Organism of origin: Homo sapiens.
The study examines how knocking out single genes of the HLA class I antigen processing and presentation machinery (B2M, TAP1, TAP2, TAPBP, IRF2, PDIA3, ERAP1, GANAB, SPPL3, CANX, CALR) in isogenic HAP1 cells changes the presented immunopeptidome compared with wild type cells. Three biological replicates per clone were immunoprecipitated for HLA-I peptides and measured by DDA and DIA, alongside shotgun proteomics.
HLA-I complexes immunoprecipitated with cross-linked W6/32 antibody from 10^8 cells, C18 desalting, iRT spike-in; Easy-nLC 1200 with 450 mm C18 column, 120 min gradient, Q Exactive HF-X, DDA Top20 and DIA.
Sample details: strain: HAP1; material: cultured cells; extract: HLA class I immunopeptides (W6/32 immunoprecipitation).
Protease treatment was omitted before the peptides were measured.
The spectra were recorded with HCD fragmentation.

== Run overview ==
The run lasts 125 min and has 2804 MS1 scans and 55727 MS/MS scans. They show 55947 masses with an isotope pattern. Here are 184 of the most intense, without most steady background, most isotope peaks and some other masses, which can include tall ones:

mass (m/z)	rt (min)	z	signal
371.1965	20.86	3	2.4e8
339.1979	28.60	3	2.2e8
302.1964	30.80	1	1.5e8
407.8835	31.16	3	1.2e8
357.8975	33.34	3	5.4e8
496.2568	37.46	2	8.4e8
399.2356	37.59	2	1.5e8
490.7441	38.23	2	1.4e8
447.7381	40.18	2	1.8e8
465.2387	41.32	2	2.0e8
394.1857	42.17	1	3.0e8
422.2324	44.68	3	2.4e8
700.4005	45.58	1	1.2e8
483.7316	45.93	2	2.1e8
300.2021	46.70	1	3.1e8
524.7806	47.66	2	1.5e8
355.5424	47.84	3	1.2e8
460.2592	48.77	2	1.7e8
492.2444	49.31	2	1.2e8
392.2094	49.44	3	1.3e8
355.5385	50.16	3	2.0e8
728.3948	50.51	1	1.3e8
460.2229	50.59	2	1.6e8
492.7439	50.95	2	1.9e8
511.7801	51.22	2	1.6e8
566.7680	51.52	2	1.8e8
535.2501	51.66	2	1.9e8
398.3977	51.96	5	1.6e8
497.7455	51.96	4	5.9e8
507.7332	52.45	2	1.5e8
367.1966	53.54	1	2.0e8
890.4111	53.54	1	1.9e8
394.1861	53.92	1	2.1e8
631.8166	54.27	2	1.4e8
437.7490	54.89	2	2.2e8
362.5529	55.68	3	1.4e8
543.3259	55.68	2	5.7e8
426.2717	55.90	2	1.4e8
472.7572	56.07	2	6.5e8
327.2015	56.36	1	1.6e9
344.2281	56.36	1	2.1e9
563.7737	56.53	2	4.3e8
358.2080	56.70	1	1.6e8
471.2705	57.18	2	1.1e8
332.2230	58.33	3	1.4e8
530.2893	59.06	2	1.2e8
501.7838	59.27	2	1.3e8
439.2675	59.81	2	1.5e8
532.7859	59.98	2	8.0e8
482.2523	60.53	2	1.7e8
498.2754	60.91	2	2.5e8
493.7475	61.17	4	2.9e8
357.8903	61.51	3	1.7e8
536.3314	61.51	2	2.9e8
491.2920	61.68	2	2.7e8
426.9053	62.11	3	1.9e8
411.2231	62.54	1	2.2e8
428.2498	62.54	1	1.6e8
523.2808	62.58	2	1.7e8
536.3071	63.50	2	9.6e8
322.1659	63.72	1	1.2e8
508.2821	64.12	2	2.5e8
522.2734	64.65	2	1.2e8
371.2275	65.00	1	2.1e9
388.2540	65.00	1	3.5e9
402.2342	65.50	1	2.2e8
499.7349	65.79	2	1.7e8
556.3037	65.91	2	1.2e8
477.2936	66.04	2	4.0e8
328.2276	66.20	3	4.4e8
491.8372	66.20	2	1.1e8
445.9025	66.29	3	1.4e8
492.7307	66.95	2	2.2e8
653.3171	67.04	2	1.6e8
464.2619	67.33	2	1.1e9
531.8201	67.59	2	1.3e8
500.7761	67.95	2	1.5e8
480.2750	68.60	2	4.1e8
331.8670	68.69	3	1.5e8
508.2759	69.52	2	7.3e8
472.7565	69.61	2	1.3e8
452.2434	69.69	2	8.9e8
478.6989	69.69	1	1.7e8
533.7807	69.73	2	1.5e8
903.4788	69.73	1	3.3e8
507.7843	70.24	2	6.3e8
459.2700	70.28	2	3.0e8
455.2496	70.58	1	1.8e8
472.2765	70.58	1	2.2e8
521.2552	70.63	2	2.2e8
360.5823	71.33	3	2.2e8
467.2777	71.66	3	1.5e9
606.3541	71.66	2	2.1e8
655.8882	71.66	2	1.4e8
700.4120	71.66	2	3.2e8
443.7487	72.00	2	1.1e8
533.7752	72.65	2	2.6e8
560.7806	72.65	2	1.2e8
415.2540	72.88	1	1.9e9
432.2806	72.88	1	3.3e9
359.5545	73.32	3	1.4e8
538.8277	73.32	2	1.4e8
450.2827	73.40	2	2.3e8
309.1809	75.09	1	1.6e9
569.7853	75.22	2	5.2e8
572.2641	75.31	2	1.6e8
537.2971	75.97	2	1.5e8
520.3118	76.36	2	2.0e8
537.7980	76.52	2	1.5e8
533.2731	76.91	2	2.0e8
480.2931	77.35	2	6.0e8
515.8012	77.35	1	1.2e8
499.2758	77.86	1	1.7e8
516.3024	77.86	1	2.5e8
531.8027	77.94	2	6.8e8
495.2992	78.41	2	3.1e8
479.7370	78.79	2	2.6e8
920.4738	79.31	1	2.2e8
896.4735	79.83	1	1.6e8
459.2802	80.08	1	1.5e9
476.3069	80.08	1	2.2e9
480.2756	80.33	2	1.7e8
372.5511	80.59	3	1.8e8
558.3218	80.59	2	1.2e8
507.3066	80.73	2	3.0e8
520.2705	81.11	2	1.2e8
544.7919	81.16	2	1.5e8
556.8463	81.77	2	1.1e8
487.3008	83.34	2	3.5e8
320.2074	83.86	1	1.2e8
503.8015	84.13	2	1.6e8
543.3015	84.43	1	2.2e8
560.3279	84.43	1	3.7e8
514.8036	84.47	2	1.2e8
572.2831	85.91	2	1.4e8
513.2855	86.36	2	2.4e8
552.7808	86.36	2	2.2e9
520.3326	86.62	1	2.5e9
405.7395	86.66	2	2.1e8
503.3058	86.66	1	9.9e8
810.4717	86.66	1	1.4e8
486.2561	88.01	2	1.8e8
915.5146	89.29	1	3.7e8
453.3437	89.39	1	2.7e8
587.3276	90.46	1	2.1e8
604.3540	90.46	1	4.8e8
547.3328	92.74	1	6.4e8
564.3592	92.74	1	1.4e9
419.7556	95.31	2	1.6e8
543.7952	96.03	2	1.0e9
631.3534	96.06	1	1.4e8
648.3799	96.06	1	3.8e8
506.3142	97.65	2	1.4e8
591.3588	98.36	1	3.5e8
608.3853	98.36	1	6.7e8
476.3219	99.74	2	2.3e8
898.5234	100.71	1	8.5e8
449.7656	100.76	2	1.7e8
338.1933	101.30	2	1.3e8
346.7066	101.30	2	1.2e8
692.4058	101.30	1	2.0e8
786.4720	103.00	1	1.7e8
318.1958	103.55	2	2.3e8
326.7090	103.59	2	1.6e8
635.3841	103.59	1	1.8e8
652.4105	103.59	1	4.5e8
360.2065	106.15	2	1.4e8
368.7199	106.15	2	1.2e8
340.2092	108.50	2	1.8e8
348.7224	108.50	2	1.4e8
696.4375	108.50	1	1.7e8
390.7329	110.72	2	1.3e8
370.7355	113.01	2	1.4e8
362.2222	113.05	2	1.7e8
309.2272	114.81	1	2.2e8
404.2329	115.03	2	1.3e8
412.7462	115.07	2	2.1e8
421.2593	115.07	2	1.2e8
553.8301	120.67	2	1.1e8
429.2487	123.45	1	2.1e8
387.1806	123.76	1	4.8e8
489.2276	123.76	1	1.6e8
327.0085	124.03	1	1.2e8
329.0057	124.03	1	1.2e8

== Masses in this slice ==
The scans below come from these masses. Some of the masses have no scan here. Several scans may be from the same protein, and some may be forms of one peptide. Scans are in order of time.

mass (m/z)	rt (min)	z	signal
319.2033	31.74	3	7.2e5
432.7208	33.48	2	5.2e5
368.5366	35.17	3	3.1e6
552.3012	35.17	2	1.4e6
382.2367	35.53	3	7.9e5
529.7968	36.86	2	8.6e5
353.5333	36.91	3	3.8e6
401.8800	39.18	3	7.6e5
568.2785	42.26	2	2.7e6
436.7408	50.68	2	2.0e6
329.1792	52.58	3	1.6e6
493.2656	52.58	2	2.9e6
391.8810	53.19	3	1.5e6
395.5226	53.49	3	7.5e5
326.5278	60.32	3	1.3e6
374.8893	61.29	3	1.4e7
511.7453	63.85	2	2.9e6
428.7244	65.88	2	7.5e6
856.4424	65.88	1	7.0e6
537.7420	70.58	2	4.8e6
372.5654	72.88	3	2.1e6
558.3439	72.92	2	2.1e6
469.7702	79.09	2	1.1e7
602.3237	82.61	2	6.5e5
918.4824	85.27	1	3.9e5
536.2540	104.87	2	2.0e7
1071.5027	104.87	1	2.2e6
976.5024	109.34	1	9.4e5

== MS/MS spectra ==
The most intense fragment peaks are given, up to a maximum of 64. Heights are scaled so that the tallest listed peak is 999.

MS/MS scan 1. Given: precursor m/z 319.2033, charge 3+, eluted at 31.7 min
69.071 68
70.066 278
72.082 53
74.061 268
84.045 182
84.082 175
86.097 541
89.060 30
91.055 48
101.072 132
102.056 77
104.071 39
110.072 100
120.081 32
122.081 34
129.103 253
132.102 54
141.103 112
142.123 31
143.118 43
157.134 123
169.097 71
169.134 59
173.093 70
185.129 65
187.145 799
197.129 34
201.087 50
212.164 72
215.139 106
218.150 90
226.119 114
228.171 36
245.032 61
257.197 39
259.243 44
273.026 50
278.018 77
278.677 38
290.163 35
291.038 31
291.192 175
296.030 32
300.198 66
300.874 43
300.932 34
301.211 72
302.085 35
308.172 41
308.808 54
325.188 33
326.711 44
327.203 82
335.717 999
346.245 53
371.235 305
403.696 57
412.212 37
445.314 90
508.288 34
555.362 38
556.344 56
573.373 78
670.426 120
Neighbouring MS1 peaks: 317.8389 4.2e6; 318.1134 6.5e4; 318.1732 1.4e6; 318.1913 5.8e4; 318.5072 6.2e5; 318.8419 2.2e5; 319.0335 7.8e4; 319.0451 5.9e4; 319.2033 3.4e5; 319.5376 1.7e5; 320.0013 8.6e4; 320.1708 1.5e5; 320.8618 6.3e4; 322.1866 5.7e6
Peptide: TLAPQVKKA - 99%
Source protein: Exonuclease V (EXO5, Q9H790)
Fragment ions:
  70.066 Imm-P
  72.082 Imm-V
  74.061 a1
  84.045 Imm-Q-NH3
  84.082 Imm-K-NH3
  86.097 Imm-L/I
  101.072 Imm-Q
  141.103 int(AP-CO)
  157.134 int(LA-CO)
  169.097 int(AP)
  185.129 int(LA)
  187.145 a2
  197.129 b2-H2O
  215.139 b2
  218.150 y2
  226.119 int(PQ)
  228.171 int(VK)
  257.197 int(KK)
  278.677 y5-NH3++
  325.188 int(PQV)
  327.203 y6-NH3++
  335.717 y6++
  346.245 y3
  371.235 y7++
  445.314 y4
  556.344 y5-NH3
  573.373 y5
  670.426 y6

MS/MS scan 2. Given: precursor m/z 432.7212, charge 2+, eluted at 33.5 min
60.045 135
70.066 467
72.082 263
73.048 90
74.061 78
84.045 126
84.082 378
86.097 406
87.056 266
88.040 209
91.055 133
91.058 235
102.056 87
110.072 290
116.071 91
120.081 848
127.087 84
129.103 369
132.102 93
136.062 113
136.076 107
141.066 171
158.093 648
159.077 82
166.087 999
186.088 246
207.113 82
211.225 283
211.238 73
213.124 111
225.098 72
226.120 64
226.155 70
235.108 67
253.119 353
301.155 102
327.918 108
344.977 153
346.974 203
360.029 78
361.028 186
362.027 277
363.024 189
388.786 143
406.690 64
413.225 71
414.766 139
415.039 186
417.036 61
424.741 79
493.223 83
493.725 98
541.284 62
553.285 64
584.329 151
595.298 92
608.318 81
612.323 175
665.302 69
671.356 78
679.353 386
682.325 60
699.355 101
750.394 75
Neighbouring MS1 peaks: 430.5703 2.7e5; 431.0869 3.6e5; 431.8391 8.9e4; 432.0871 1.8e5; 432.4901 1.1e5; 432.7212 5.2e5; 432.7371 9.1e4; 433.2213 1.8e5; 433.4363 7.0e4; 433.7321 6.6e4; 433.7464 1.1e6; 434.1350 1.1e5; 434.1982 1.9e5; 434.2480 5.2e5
Peptide: NAARAGASF - 99%
Source protein: Melanoma-associated antigen D4 (MAGED4, Q96JG8)
Fragment ions:
  60.045 Imm-S
  87.056 a1
  120.081 Imm-F
  158.093 a2
  166.087 y1
  186.088 b2
  235.108 y2-H2O
  253.119 y2
  413.225 b4
  541.284 b6
  584.329 a7
  595.298 b7-NH3
  608.318 y6
  612.323 b7
  671.356 a8
  679.353 y7
  682.325 b8-NH3
  699.355 b8
  750.394 y8

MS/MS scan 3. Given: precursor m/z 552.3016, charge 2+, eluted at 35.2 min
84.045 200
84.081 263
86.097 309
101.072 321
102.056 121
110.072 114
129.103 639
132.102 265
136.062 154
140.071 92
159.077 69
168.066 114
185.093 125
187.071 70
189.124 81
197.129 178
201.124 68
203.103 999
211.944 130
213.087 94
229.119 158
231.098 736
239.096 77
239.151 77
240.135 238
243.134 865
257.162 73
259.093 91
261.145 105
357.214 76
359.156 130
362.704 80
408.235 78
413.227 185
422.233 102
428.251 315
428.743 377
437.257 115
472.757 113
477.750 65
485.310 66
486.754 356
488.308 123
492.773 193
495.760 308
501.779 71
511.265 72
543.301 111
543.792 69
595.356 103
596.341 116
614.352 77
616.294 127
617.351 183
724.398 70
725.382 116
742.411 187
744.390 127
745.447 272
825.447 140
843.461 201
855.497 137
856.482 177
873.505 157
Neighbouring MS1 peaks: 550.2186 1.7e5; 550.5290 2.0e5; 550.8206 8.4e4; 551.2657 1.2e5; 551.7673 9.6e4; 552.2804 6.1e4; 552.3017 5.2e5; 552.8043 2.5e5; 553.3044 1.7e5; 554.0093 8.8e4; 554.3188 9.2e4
Peptide: TEQKEKVEL - 99%
Source protein: Protein DBF4 homolog A (DBF4, Q9UBU7)
Fragment ions:
  84.045 Imm-E-H2O
  84.081 Imm-K-NH3
  86.097 Imm-L/I
  101.072 Imm-Q
  102.056 Imm-E
  132.102 y1
  201.124 int(VE-CO)
  203.103 a2
  213.087 b2-H2O
  229.119 int(VE)
  231.098 b2
  243.134 y2-H2O
  257.162 int(QK)
  261.145 y2
  357.214 int(EKV)
  359.156 b3
  413.227 b7-H2O++
  422.233 b7++
  428.251 y7-H2O++
  428.743 y7-NH3++
  437.257 y7++
  477.750 b8-H2O++
  485.310 int(KEKV)
  486.754 b8++
  488.308 y4
  492.773 y8-H2O++
  501.779 y8++
  543.301 precursor-H2O++
  543.792 precursor-NH3++
  616.294 b5
  617.351 y5
  744.390 b6
  745.447 y6
  825.447 b7-H2O
  843.461 b7
  855.497 y7-H2O
  856.482 y7-NH3
  873.505 y7

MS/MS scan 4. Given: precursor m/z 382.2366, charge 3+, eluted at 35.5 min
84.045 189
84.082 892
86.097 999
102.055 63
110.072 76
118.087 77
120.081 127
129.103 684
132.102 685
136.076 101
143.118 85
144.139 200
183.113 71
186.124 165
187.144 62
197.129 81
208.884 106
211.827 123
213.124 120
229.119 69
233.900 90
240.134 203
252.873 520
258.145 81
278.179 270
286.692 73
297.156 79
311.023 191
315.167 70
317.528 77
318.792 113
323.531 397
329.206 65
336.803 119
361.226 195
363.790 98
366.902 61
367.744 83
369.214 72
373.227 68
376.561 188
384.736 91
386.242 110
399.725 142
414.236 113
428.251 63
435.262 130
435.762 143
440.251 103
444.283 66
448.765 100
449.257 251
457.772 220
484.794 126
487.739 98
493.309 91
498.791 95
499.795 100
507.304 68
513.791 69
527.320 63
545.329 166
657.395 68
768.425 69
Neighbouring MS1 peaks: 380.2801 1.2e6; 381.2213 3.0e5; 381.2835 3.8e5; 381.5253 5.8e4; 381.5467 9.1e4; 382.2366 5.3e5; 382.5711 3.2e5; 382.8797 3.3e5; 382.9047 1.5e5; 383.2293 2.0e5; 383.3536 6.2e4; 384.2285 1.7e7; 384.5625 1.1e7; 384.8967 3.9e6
Peptide: KEKTLGKEVL - 99%
Source protein: Gamma-taxilin (TXLNG, Q9NUQ3)
Fragment ions:
  84.045 Imm-E-H2O
  84.082 Imm-K-NH3
  86.097 Imm-L/I
  102.055 Imm-E
  132.102 y1
  240.134 b2-H2O
  258.145 b2
  297.156 int(GKE-H2O)
  315.167 int(GKE)
  369.214 b3-NH3
  376.561 precursor-NH3+++
  384.736 b7-NH3++
  386.242 b3
  414.236 int(GKEV)
  428.251 int(LGKE)
  444.283 y8++
  448.765 b8-H2O++
  449.257 b8-NH3++
  457.772 b8++
  498.791 b9-NH3++
  499.795 y9-H2O++
  507.304 b9++
  527.320 y5-H2O
  545.329 y5
  657.395 b6

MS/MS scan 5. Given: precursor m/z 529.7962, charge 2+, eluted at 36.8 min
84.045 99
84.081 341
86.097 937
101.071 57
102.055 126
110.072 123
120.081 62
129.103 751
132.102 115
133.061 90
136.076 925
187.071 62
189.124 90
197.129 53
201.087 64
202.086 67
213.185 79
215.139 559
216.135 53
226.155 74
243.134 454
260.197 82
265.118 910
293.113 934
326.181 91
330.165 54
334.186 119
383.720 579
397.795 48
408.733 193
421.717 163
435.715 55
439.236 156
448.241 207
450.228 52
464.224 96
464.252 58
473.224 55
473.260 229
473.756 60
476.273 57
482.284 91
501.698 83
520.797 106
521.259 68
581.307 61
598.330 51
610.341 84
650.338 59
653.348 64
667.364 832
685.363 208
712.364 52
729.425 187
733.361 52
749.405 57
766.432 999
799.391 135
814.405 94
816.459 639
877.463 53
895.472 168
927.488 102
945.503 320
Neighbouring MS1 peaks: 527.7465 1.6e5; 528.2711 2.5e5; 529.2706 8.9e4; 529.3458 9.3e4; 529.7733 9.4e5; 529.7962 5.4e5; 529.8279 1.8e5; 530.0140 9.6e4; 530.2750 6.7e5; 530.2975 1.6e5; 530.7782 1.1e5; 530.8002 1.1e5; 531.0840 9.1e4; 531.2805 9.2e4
Peptide: IESPRSEKL - 99%
Source protein: Fanconi anemia group C protein (FANCC, Q00597)
Fragment ions:
  84.045 Imm-E-H2O
  84.081 Imm-K-NH3
  86.097 Imm-L/I
  102.055 Imm-E
  132.102 y1
  215.139 a2
  243.134 b2
  260.197 y2
  330.165 b3
  408.733 y7++
  464.252 b8++
  476.273 y4
  520.797 precursor-H2O++
  598.330 int(PRSEK)
  729.425 y6
  799.391 b7
  816.459 y7
  927.488 b8
  945.503 y8
Probably co-isolated: YEVGQRHGL (2+), giving y2 189.124, b2 293.113, y3 326.181, y4 482.284, y5 610.341, y6 667.364, b6 733.361, y7 766.432, y8 895.472

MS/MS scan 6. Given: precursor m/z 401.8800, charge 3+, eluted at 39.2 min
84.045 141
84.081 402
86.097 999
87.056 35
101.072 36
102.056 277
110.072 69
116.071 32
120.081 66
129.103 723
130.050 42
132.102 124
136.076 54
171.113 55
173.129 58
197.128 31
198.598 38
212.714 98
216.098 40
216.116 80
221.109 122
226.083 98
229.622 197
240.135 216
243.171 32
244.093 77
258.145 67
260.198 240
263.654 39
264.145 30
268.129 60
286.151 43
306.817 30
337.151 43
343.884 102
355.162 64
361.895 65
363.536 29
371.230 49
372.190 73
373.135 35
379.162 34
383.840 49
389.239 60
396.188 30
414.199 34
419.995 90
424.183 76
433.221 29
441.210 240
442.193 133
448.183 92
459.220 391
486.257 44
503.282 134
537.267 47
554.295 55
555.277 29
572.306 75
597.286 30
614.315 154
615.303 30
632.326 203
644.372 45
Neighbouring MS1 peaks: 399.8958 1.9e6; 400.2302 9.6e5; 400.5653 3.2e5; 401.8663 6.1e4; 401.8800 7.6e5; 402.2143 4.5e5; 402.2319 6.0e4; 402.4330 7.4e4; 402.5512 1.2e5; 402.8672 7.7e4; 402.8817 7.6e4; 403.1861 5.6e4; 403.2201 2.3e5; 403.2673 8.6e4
Peptide: KENSLENEKL - 99%
Source protein: Glomulin (GLMN, Q92990)
Fragment ions:
  84.045 Imm-E-H2O
  84.081 Imm-K-NH3
  86.097 Imm-L/I
  87.056 Imm-N
  102.056 Imm-E
  132.102 y1
  216.098 int(EN-CO)
  221.109 b4-H2O++
  226.083 int(EN-H2O)
  240.135 b2-H2O
  243.171 y2-NH3
  244.093 int(EN)
  258.145 b2
  260.198 y2
  355.162 b3-NH3
  371.230 y3-H2O
  372.190 b3
  373.135 int(ENE)
  389.239 y3
  441.210 b4-H2O
  442.193 b4-NH3
  459.220 b4
  486.257 y4-NH3
  503.282 y4
  554.295 b5-H2O
  555.277 b5-NH3
  572.306 b5
  614.315 y5-H2O
  615.303 y5-NH3
  632.326 y5

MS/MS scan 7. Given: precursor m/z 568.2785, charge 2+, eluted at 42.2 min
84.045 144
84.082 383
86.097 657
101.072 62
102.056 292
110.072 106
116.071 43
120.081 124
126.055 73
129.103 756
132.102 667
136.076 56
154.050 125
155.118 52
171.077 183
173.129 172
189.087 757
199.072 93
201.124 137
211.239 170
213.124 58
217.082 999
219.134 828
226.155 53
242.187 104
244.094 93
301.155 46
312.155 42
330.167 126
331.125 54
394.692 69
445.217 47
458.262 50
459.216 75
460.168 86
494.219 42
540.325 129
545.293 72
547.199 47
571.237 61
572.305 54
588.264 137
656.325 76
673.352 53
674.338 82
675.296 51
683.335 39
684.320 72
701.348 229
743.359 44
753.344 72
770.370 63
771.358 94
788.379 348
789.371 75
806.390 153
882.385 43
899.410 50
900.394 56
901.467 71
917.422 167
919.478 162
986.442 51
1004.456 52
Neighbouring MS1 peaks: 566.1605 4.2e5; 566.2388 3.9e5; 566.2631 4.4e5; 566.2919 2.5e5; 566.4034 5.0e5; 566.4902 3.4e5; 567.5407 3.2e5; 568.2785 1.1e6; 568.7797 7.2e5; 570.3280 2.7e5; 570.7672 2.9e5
Peptide: SELKSENESL - 99%
Source protein: Heat shock factor protein 2 (HSF2, Q03933)
Fragment ions:
  84.045 Imm-E-H2O
  84.082 Imm-K-NH3
  86.097 Imm-L/I
  102.056 Imm-E
  132.102 y1
  189.087 a2
  199.072 b2-H2O
  201.124 y2-H2O
  217.082 b2
  219.134 y2
  242.187 int(LK)
  244.094 int(EN)
  312.155 b3-H2O
  330.167 b3
  331.125 int(SEN)
  394.692 b7++
  458.262 b4
  459.216 b8++
  460.168 int(SENE)
  494.219 b9-NH3++
  545.293 b5
  656.325 b6-H2O
  674.338 b6
  770.370 b7-H2O
  771.358 b7-NH3
  788.379 b7
  789.371 y7-NH3
  806.390 y7
  899.410 b8-H2O
  900.394 b8-NH3
  901.467 y8-H2O
  917.422 b8
  919.478 y8
  986.442 b9-H2O
  1004.456 b9

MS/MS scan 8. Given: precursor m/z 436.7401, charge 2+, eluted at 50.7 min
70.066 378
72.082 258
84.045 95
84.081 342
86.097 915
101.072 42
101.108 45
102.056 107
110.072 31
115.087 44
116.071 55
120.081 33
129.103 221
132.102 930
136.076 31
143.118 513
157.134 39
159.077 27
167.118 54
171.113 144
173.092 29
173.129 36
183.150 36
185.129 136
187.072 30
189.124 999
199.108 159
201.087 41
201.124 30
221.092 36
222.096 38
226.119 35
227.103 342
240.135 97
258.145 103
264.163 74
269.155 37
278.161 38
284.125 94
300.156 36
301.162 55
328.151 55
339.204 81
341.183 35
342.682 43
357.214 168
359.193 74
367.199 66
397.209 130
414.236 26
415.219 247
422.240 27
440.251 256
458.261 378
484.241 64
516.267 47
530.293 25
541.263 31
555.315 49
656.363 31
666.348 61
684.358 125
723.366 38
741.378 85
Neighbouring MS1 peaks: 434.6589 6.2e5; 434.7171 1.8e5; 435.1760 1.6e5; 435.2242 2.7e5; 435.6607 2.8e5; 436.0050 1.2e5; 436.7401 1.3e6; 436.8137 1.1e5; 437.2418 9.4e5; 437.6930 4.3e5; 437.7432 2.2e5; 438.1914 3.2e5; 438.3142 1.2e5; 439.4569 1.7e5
Peptide: KEVTPEGL - 60%; KDITPEGL - 40%
Source protein: Bifunctional phosphoribosylaminoimidazole carboxylase/phosphoribosylaminoimidazole succinocarboxamide synthetase (PAICS, P22234), if the peptide is right
Fragment ions (top candidate):
  70.066 Imm-P
  72.082 Imm-V
  84.045 Imm-E-H2O
  84.081 Imm-K-NH3
  86.097 Imm-L/I
  101.108 a1
  102.056 Imm-E
  132.102 y1
  159.077 int(EG-CO)
  171.113 y2-H2O
  173.129 int(VT-CO)
  187.072 int(EG)
  189.124 y2
  199.108 int(TP)
  201.124 int(VT)
  227.103 int(PE)
  240.135 b2-H2O
  258.145 b2
  269.155 b5-H2O++
  278.161 b5++
  284.125 int(PEG)
  300.156 y3-H2O
  328.151 int(TPE)
  339.204 b3-H2O
  342.682 b6++
  357.214 b3
  397.209 y4-H2O
  415.219 y4
  440.251 b4-H2O
  458.261 b4
  516.267 y5
  555.315 b5
  656.363 a6
  666.348 b6-H2O
  684.358 b6
  723.366 b7-H2O
  741.378 b7

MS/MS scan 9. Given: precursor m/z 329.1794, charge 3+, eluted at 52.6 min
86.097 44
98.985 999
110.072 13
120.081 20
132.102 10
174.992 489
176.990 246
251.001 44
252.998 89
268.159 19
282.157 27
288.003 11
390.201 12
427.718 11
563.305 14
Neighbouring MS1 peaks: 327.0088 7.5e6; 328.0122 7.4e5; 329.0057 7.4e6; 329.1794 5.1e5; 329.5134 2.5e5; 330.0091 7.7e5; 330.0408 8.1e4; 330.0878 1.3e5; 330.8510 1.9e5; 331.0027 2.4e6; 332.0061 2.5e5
Peptide: RATPHFSGL - 90%
Source protein: Elongation factor Tu, mitochondrial (TUFM, P49411)
Fragment ions:
  86.097 Imm-L/I
  110.072 Imm-H
  120.081 Imm-F
  132.102 y1
  282.157 b5++
  390.201 b7-H2O++
  427.718 b8++
  563.305 b5

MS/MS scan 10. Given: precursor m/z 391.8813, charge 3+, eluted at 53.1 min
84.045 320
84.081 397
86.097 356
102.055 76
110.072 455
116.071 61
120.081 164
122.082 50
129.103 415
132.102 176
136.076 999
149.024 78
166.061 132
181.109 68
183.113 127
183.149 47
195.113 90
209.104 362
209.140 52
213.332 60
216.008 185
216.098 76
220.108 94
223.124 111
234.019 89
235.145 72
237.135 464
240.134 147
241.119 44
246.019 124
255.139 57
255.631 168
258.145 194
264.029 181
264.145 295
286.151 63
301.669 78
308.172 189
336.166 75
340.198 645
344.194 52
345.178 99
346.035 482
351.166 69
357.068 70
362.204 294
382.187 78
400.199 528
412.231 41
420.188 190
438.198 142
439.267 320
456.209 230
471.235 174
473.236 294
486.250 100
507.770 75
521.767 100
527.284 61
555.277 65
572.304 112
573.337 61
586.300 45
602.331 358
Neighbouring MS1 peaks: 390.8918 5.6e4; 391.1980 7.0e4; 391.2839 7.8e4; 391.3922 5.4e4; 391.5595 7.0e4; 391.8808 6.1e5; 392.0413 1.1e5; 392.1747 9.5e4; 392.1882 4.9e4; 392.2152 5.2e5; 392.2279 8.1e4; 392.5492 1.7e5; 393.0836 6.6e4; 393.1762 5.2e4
Peptide: KESQVYVHAL - 99%
Source protein: Antizyme inhibitor 1 (AZIN1, O14977)
Fragment ions:
  84.045 Imm-E-H2O
  84.081 Imm-K-NH3
  86.097 Imm-L/I
  102.055 Imm-E
  110.072 Imm-H
  132.102 y1
  136.076 Imm-Y
  181.109 int(HA-CO)
  209.104 int(HA)
  209.140 int(VH-CO)
  216.098 int(SQ)
  237.135 int(VH)
  240.134 b2-H2O
  241.119 b2-NH3
  258.145 b2
  301.669 y5++
  308.172 int(VHA)
  340.198 y3
  345.178 b3
  400.199 int(YVH)
  439.267 y4
  456.209 b4-NH3
  471.235 int(YVHA)
  473.236 b4
  486.250 b8++
  521.767 b9++
  555.277 b5-NH3
  572.304 b5
  602.331 y5

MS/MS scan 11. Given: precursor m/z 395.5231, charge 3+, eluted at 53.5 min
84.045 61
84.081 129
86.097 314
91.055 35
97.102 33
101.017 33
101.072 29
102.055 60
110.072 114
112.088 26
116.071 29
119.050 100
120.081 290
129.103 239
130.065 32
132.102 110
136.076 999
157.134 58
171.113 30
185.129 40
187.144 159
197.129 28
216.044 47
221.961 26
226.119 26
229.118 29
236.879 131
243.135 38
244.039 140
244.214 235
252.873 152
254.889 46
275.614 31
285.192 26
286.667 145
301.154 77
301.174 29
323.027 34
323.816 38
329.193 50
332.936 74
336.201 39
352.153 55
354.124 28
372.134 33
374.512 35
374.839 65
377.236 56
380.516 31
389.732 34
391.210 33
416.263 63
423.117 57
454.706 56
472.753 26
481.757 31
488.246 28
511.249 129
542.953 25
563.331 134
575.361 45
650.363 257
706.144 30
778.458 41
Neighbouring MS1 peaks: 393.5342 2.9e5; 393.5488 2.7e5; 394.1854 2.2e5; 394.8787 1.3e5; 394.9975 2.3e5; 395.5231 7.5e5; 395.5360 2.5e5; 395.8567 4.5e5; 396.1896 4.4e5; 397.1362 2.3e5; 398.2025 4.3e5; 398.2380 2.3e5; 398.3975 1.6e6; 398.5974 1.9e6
Peptide: none found

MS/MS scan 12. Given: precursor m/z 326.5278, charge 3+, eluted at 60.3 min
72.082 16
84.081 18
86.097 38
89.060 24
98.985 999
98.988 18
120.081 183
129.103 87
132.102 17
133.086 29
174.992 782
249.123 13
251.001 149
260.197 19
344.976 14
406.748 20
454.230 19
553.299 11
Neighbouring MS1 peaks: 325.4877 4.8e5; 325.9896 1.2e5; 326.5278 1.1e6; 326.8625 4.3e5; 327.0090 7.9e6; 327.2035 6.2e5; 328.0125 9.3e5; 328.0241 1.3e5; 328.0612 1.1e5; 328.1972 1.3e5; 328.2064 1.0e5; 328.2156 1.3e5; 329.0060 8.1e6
Peptide: FEDKVVKL - 90%
Source protein: A-kinase anchor protein 11 (AKAP11, Q9UKA4)
Fragment ions:
  72.082 Imm-V
  84.081 Imm-K-NH3
  86.097 Imm-L/I
  120.081 Imm-F
  132.102 y1
  249.123 a2
  260.197 y2
  406.748 y7-H2O++

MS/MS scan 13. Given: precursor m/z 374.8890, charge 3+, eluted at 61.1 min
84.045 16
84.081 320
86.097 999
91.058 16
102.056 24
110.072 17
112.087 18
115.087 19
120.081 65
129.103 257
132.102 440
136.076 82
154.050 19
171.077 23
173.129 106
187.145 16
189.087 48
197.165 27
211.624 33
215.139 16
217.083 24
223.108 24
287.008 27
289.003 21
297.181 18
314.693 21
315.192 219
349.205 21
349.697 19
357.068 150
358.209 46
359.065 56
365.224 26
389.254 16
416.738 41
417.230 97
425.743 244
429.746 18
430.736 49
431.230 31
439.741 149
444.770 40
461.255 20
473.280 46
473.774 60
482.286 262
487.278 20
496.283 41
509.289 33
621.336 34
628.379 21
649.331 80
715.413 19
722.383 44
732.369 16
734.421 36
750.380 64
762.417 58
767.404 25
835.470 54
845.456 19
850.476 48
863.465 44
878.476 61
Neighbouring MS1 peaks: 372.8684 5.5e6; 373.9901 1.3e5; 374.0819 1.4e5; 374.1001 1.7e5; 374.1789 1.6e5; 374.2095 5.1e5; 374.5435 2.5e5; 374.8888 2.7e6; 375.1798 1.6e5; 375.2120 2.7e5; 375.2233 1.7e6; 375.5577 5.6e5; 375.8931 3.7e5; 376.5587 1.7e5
Peptide: SYIRTEKLL - 65%
Source protein: WD repeat-containing protein 17 (WDR17, Q8IZU2), if the peptide is right
Fragment ions:
  84.045 Imm-E-H2O
  84.081 Imm-K-NH3
  86.097 Imm-L/I
  102.056 Imm-E
  112.087 Imm-R-NH3
  132.102 y1
  136.076 Imm-Y
  187.145 y3++
  223.108 a2
  430.736 b7-H2O++
  431.230 b7-NH3++
  439.741 b7++
  487.278 b8-H2O++
  496.283 b8++
  621.336 b5
  722.383 a6
  732.369 b6-H2O
  750.380 b6
  850.476 a7
  878.476 b7

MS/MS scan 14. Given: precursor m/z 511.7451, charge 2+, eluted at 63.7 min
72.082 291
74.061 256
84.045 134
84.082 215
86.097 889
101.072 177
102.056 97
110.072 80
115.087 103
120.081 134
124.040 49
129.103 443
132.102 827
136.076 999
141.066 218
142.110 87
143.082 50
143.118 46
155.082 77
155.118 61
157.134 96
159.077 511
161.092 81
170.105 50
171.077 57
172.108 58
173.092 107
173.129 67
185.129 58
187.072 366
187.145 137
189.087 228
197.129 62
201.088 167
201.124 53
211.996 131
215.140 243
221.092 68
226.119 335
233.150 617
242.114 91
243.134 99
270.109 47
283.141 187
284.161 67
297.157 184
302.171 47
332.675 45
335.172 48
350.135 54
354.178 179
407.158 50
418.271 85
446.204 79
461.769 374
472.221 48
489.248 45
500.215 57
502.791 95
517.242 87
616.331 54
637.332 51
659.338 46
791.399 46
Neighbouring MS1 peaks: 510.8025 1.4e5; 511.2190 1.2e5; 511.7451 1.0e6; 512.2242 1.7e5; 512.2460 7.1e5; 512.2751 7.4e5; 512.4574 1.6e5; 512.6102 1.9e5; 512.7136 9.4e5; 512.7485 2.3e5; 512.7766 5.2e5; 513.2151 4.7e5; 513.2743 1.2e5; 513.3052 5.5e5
Peptide: GEYGPQASTL - 99%
Source protein: Syntaxin-binding protein 4 (STXBP4, Q6ZWJ1)
Fragment ions:
  74.061 Imm-T
  84.045 Imm-E-H2O
  86.097 Imm-L/I
  101.072 Imm-Q
  102.056 Imm-E
  132.102 y1
  136.076 Imm-Y
  155.082 int(GP)
  159.077 a2
  161.092 int(ST-CO)
  171.077 int(ST-H2O)
  187.072 b2
  189.087 int(ST)
  215.140 y2-H2O
  221.092 int(YG)
  226.119 int(PQ)
  233.150 y2
  283.141 int(GPQ)
  297.157 int(PQA)
  302.171 y3-H2O
  350.135 b3
  354.178 int(GPQA)
  407.158 b4
  446.204 int(YGPQ)
  616.331 y6

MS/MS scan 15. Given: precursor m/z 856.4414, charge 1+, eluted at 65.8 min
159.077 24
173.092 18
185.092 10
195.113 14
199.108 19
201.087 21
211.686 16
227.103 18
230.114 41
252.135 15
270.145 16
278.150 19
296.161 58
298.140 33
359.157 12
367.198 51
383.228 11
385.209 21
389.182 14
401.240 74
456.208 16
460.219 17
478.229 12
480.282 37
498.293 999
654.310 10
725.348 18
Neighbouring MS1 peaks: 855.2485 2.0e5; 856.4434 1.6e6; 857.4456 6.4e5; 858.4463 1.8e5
Peptide: SAAEPPTAL - 99%
Source protein: Fanconi anemia group C protein (FANCC, Q00597)
Fragment ions:
  159.077 b2
  173.092 int(TA)
  195.113 int(PP)
  199.108 int(PT)
  201.087 int(AE)
  227.103 int(EP)
  230.114 b3
  252.135 int(PTA-H2O)
  270.145 int(PTA)
  278.150 int(PPT-H2O)
  296.161 int(PPT)
  298.140 int(AEP)
  359.157 b4
  367.198 int(PPTA)
  383.228 y4-H2O
  401.240 y4
  456.208 b5
  480.282 y5-H2O
  498.293 y5
  654.310 b7
  725.348 b8

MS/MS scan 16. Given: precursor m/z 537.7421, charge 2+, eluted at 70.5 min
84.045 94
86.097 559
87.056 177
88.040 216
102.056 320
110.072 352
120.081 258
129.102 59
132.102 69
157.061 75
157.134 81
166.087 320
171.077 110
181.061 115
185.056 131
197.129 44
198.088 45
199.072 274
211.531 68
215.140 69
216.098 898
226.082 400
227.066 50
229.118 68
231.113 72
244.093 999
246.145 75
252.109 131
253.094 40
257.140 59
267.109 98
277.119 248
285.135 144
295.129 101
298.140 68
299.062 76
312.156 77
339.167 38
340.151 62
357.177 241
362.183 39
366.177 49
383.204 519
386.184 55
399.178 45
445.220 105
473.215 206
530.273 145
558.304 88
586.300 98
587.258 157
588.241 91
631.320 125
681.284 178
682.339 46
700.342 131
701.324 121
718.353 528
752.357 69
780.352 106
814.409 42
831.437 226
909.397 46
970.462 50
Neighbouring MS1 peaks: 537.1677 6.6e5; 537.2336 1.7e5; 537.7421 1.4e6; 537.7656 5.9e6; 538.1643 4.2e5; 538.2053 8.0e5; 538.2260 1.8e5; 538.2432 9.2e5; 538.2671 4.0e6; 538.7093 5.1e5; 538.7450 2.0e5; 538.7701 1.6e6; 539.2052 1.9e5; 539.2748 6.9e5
Peptide: HEIEDGVEF - 98%
Source protein: Death-associated protein kinase 2 (DAPK2, Q9UIK4)
Fragment ions:
  84.045 Imm-E-H2O
  86.097 Imm-L/I
  88.040 Imm-D
  102.056 Imm-E
  110.072 Imm-H
  120.081 Imm-F
  166.087 y1
  267.109 b2
  277.119 y2-H2O
  295.129 y2
  362.183 b3-H2O
  681.284 b6
  752.357 a7
  780.352 b7
  909.397 b8

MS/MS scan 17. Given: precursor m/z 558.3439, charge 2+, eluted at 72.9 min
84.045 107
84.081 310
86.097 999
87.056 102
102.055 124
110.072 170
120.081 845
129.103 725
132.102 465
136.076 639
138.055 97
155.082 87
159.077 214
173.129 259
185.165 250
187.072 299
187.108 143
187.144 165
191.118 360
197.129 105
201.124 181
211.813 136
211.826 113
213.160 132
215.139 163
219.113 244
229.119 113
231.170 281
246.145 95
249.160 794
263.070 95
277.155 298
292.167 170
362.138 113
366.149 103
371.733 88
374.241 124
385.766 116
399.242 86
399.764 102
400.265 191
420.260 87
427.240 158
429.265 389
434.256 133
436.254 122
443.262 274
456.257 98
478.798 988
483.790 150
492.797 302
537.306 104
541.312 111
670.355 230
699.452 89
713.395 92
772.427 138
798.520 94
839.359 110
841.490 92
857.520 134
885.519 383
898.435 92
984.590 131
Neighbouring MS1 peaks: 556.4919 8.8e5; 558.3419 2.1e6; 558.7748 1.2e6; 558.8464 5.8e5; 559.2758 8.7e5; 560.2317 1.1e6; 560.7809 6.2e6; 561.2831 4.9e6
Peptide: GESKRITLVL - 90%
Source protein: Chromodomain-helicase-DNA-binding protein 8 (CHD8, Q9HCK8)
Fragment ions:
  84.045 Imm-E-H2O
  84.081 Imm-K-NH3
  86.097 Imm-L/I
  102.055 Imm-E
  132.102 y1
  159.077 a2
  187.072 b2
  213.160 y2-H2O
  231.170 y2
  434.256 b8-H2O++
  443.262 b8++
  483.790 b9-H2O++
  492.797 b9++
  772.427 b7
  857.520 a8
  885.519 b8
  984.590 b9

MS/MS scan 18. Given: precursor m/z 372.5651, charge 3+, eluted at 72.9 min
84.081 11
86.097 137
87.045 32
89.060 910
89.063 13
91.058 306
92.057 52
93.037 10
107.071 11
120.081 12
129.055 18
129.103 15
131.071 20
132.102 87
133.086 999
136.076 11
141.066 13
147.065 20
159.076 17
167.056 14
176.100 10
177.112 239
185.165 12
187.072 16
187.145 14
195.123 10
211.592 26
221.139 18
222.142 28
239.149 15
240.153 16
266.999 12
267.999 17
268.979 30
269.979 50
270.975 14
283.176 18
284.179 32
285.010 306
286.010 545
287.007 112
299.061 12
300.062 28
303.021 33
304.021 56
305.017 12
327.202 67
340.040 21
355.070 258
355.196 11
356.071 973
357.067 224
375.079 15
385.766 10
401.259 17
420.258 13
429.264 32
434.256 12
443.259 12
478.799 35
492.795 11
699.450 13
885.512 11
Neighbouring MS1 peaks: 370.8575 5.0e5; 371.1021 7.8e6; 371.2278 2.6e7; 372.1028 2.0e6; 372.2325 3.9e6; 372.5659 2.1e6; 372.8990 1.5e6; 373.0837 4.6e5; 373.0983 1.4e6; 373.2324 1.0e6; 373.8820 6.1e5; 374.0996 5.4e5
The same neutral mass as scan 17, in a different charge state and at about the same time. The peaks in common include that scan's b2, b8, b8++, b9++ and y1.
Peptide: GESKRITLVL - 80%
Source protein: Chromodomain-helicase-DNA-binding protein 8 (CHD8, Q9HCK8), if the peptide is right
Fragment ions:
  84.081 Imm-K-NH3
  86.097 Imm-L/I
  132.102 y1
  159.076 a2
  187.072 b2
  434.256 b8-H2O++
  443.259 b8++
  492.795 b9++
  885.512 b8

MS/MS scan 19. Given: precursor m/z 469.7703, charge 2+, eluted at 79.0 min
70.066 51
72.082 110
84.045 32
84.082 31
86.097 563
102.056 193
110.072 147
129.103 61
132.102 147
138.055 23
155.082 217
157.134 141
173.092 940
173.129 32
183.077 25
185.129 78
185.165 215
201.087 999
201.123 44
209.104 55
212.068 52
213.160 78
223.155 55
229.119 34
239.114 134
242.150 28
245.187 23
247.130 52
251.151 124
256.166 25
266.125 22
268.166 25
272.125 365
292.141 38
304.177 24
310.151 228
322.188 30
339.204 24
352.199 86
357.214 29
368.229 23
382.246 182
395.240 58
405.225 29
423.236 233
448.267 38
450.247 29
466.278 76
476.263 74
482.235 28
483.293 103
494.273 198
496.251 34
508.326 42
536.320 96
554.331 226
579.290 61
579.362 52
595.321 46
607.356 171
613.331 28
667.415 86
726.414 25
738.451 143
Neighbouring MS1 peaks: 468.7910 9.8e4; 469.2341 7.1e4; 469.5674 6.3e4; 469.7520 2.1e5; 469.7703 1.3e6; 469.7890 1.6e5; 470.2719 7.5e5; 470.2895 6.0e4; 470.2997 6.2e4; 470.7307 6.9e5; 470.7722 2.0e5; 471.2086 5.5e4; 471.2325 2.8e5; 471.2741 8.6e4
Peptide: AEALATHIL - 99%
Source protein: A-kinase anchor protein 11 (AKAP11, Q9UKA4)
Fragment ions:
  84.045 Imm-E-H2O
  86.097 Imm-L/I
  102.056 Imm-E
  110.072 Imm-H
  132.102 y1
  157.134 int(AL-CO)
  173.092 a2
  183.077 b2-H2O
  185.129 int(AL)
  201.087 b2
  223.155 int(HI-CO)
  239.114 int(TH)
  242.150 y4++
  245.187 y2
  251.151 int(HI)
  256.166 int(ALA)
  272.125 b3
  292.141 int(ATH-H2O)
  310.151 int(ATH)
  352.199 int(THI)
  357.214 int(ALAT)
  382.246 y3
  423.236 int(LATH)
  483.293 y4
  536.320 y5-H2O
  554.331 y5
  667.415 y6
  738.451 y7

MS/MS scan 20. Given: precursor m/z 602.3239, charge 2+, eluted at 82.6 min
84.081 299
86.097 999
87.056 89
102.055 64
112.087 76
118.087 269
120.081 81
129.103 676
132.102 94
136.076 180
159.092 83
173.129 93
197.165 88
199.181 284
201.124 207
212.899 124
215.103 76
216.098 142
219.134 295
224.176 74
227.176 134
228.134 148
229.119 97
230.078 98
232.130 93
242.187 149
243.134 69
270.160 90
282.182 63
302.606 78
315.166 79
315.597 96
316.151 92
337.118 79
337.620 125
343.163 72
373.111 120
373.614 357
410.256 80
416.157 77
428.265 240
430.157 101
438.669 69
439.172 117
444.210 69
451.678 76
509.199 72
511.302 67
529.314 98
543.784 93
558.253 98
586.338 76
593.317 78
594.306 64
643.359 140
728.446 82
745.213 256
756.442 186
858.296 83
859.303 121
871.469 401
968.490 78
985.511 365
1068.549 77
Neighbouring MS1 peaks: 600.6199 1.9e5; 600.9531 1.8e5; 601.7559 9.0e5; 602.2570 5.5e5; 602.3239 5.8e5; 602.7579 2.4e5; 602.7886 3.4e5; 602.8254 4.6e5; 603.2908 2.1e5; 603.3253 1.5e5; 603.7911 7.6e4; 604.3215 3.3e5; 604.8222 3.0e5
Peptide: KLWTGGLDNTV - 99%
Source protein: Transducin-like enhancer protein 3 (TLE3, Q04726) (or a close relative)
Fragment ions:
  84.081 Imm-K-NH3
  86.097 Imm-L/I
  87.056 Imm-N
  118.087 y1
  159.092 Imm-W
  201.124 y2-H2O
  216.098 int(NT)
  219.134 y2
  224.176 b2-H2O
  228.134 int(GGL)
  229.119 int(LD)
  230.078 int(DN)
  242.187 b2
  315.166 y3-H2O
  316.151 y3-NH3
  343.163 int(LDN)
  410.256 b3-H2O
  428.265 b3
  444.210 int(LDNT)
  511.302 b4-H2O
  529.314 b4
  543.784 b10++
  586.338 b5
  593.317 precursor-H2O++
  643.359 b6
  728.446 a7
  756.442 b7
  871.469 b8
  968.490 b9-NH3
  985.511 b9
  1068.549 b10-H2O

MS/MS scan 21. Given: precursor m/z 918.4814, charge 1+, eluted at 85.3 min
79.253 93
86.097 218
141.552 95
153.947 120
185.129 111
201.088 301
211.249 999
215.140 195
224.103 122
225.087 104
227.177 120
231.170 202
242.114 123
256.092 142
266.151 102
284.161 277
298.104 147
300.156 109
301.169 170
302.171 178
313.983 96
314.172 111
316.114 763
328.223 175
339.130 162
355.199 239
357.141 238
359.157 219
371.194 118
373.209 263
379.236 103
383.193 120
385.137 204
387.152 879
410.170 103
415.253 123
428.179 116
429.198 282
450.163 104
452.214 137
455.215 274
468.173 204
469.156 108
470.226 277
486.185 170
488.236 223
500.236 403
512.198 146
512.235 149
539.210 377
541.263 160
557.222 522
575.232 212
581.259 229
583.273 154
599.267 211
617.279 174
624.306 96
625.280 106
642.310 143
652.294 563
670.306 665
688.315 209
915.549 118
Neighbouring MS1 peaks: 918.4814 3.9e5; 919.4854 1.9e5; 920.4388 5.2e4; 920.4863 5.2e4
Peptide: AEDASTLIV - 99%
Source protein: WD repeat-containing protein 76 (WDR76, Q9H967)
Fragment ions:
  86.097 Imm-L/I
  201.088 b2
  231.170 y2
  284.161 int(STL-H2O)
  302.171 int(STL)
  316.114 b3
  328.223 int(TLI)
  359.157 a4
  373.209 int(ASTL)
  387.152 b4
  415.253 int(STLI)
  557.222 b6-H2O
  575.232 b6
  670.306 b7-H2O
  688.315 b7

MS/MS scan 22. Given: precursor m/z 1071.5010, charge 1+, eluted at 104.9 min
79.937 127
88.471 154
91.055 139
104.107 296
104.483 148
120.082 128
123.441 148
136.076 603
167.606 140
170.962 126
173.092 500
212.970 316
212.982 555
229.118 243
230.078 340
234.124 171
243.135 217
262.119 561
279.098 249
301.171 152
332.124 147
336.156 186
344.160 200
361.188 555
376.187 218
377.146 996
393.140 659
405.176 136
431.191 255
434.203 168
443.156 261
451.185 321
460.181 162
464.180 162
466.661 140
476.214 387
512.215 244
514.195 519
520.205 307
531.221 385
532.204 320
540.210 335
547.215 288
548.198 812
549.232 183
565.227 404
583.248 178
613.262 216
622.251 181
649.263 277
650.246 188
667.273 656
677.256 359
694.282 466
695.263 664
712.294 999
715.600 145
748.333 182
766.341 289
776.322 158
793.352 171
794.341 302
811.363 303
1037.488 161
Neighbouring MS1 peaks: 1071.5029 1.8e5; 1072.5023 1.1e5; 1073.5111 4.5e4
Peptide: TAYDNFVEL - 99%
Source protein: Programmed cell death 6-interacting protein (PDCD6IP, Q8WUM4)
Fragment ions:
  120.082 Imm-F
  136.076 Imm-Y
  173.092 b2
  243.135 y2-H2O
  336.156 b3
  361.188 int(NFV)
  376.187 int(FVE)
  377.146 int(DNF)
  393.140 int(YDN)
  451.185 b4
  464.180 int(AYDN)
  476.214 int(DNFV)
  540.210 int(YDNF)
  547.215 b5-H2O
  548.198 b5-NH3
  565.227 b5
  694.282 b6-H2O
  695.263 b6-NH3
  712.294 b6
  793.352 b7-H2O
  794.341 b7-NH3
  811.363 b7

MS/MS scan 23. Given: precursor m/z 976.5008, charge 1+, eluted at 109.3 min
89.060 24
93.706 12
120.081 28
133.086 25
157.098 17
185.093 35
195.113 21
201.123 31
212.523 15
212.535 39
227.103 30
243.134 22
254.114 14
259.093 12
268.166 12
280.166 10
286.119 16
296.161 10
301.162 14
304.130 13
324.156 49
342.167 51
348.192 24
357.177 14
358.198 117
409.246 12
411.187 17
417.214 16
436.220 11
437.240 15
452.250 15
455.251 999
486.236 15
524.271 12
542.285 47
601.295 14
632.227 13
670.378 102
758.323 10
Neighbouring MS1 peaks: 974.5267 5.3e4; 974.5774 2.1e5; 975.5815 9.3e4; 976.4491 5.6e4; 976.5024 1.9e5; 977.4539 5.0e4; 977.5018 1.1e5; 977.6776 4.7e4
Peptide: SLFSSPPEI - 99%
Source protein: Syntaxin-binding protein 4 (STXBP4, Q6ZWJ1)
Fragment ions:
  120.081 Imm-F
  157.098 int(SP-CO)
  185.093 int(SP)
  195.113 int(PP)
  201.123 b2
  227.103 int(PE)
  243.134 y2-H2O
  324.156 int(PPE)
  348.192 b3
  358.198 y3
  411.187 int(SPPE)
  417.214 b4-H2O
  437.240 y4-H2O
  455.251 y4
  524.271 y5-H2O
  542.285 y5
  601.295 b6-H2O

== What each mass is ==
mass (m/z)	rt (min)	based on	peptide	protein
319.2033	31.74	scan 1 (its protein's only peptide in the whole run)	TLAPQVKKA	EXO5 (rests on one peptide)
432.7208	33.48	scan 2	NAARAGASF	MAGED4
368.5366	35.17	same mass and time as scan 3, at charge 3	TEQKEKVEL	DBF4
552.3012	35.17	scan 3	TEQKEKVEL	DBF4
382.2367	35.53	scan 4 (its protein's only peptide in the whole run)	KEKTLGKEVL	TXLNG (rests on one peptide)
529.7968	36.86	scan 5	IESPRSEKL	FANCC
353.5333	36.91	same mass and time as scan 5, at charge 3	IESPRSEKL	FANCC
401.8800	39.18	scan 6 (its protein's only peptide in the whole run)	KENSLENEKL	GLMN (rests on one peptide)
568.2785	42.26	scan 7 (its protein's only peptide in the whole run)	SELKSENESL	HSF2 (rests on one peptide)
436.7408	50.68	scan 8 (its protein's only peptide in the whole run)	KEVTPEGL (uncertain)	PAICS, if the peptide is right (rests on one peptide)
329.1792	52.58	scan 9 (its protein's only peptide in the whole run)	RATPHFSGL	TUFM (rests on one peptide)
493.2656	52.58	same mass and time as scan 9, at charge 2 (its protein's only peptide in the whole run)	RATPHFSGL	TUFM (rests on one peptide)
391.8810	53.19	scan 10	KESQVYVHAL	AZIN1
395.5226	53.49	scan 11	unknown	-
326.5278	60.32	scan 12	FEDKVVKL	AKAP11
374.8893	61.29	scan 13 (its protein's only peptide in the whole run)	SYIRTEKLL (uncertain)	WDR17, if the peptide is right (rests on one peptide)
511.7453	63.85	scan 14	GEYGPQASTL	STXBP4
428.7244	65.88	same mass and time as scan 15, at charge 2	SAAEPPTAL	FANCC
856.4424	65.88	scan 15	SAAEPPTAL	FANCC
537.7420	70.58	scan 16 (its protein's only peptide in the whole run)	HEIEDGVEF	DAPK2 (rests on one peptide)
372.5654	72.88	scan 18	GESKRITLVL (uncertain)	CHD8, if the peptide is right
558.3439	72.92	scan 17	GESKRITLVL	CHD8
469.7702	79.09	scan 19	AEALATHIL	AKAP11
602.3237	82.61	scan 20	KLWTGGLDNTV	TLE3 (or a close relative)
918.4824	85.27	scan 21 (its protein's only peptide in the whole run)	AEDASTLIV	WDR76 (rests on one peptide)
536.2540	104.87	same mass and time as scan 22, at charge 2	TAYDNFVEL	PDCD6IP
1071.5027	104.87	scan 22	TAYDNFVEL	PDCD6IP
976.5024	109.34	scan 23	SLFSSPPEI	STXBP4

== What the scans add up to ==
- Scans 5 and 15: 2 peptides of Fanconi anemia group C protein (FANCC, Q00597). These scans cover residues 414-422 and 538-546 of its 558 residues.
- Scans 12 and 19: 2 peptides of A-kinase anchor protein 11 (AKAP11, Q9UKA4). These scans cover residues 681-688 and 1199-1207 of its 1901 residues.
- Scans 14 and 23: 2 peptides of Syntaxin-binding protein 4 (STXBP4, Q6ZWJ1). These scans cover residues 128-146 of its 553 residues.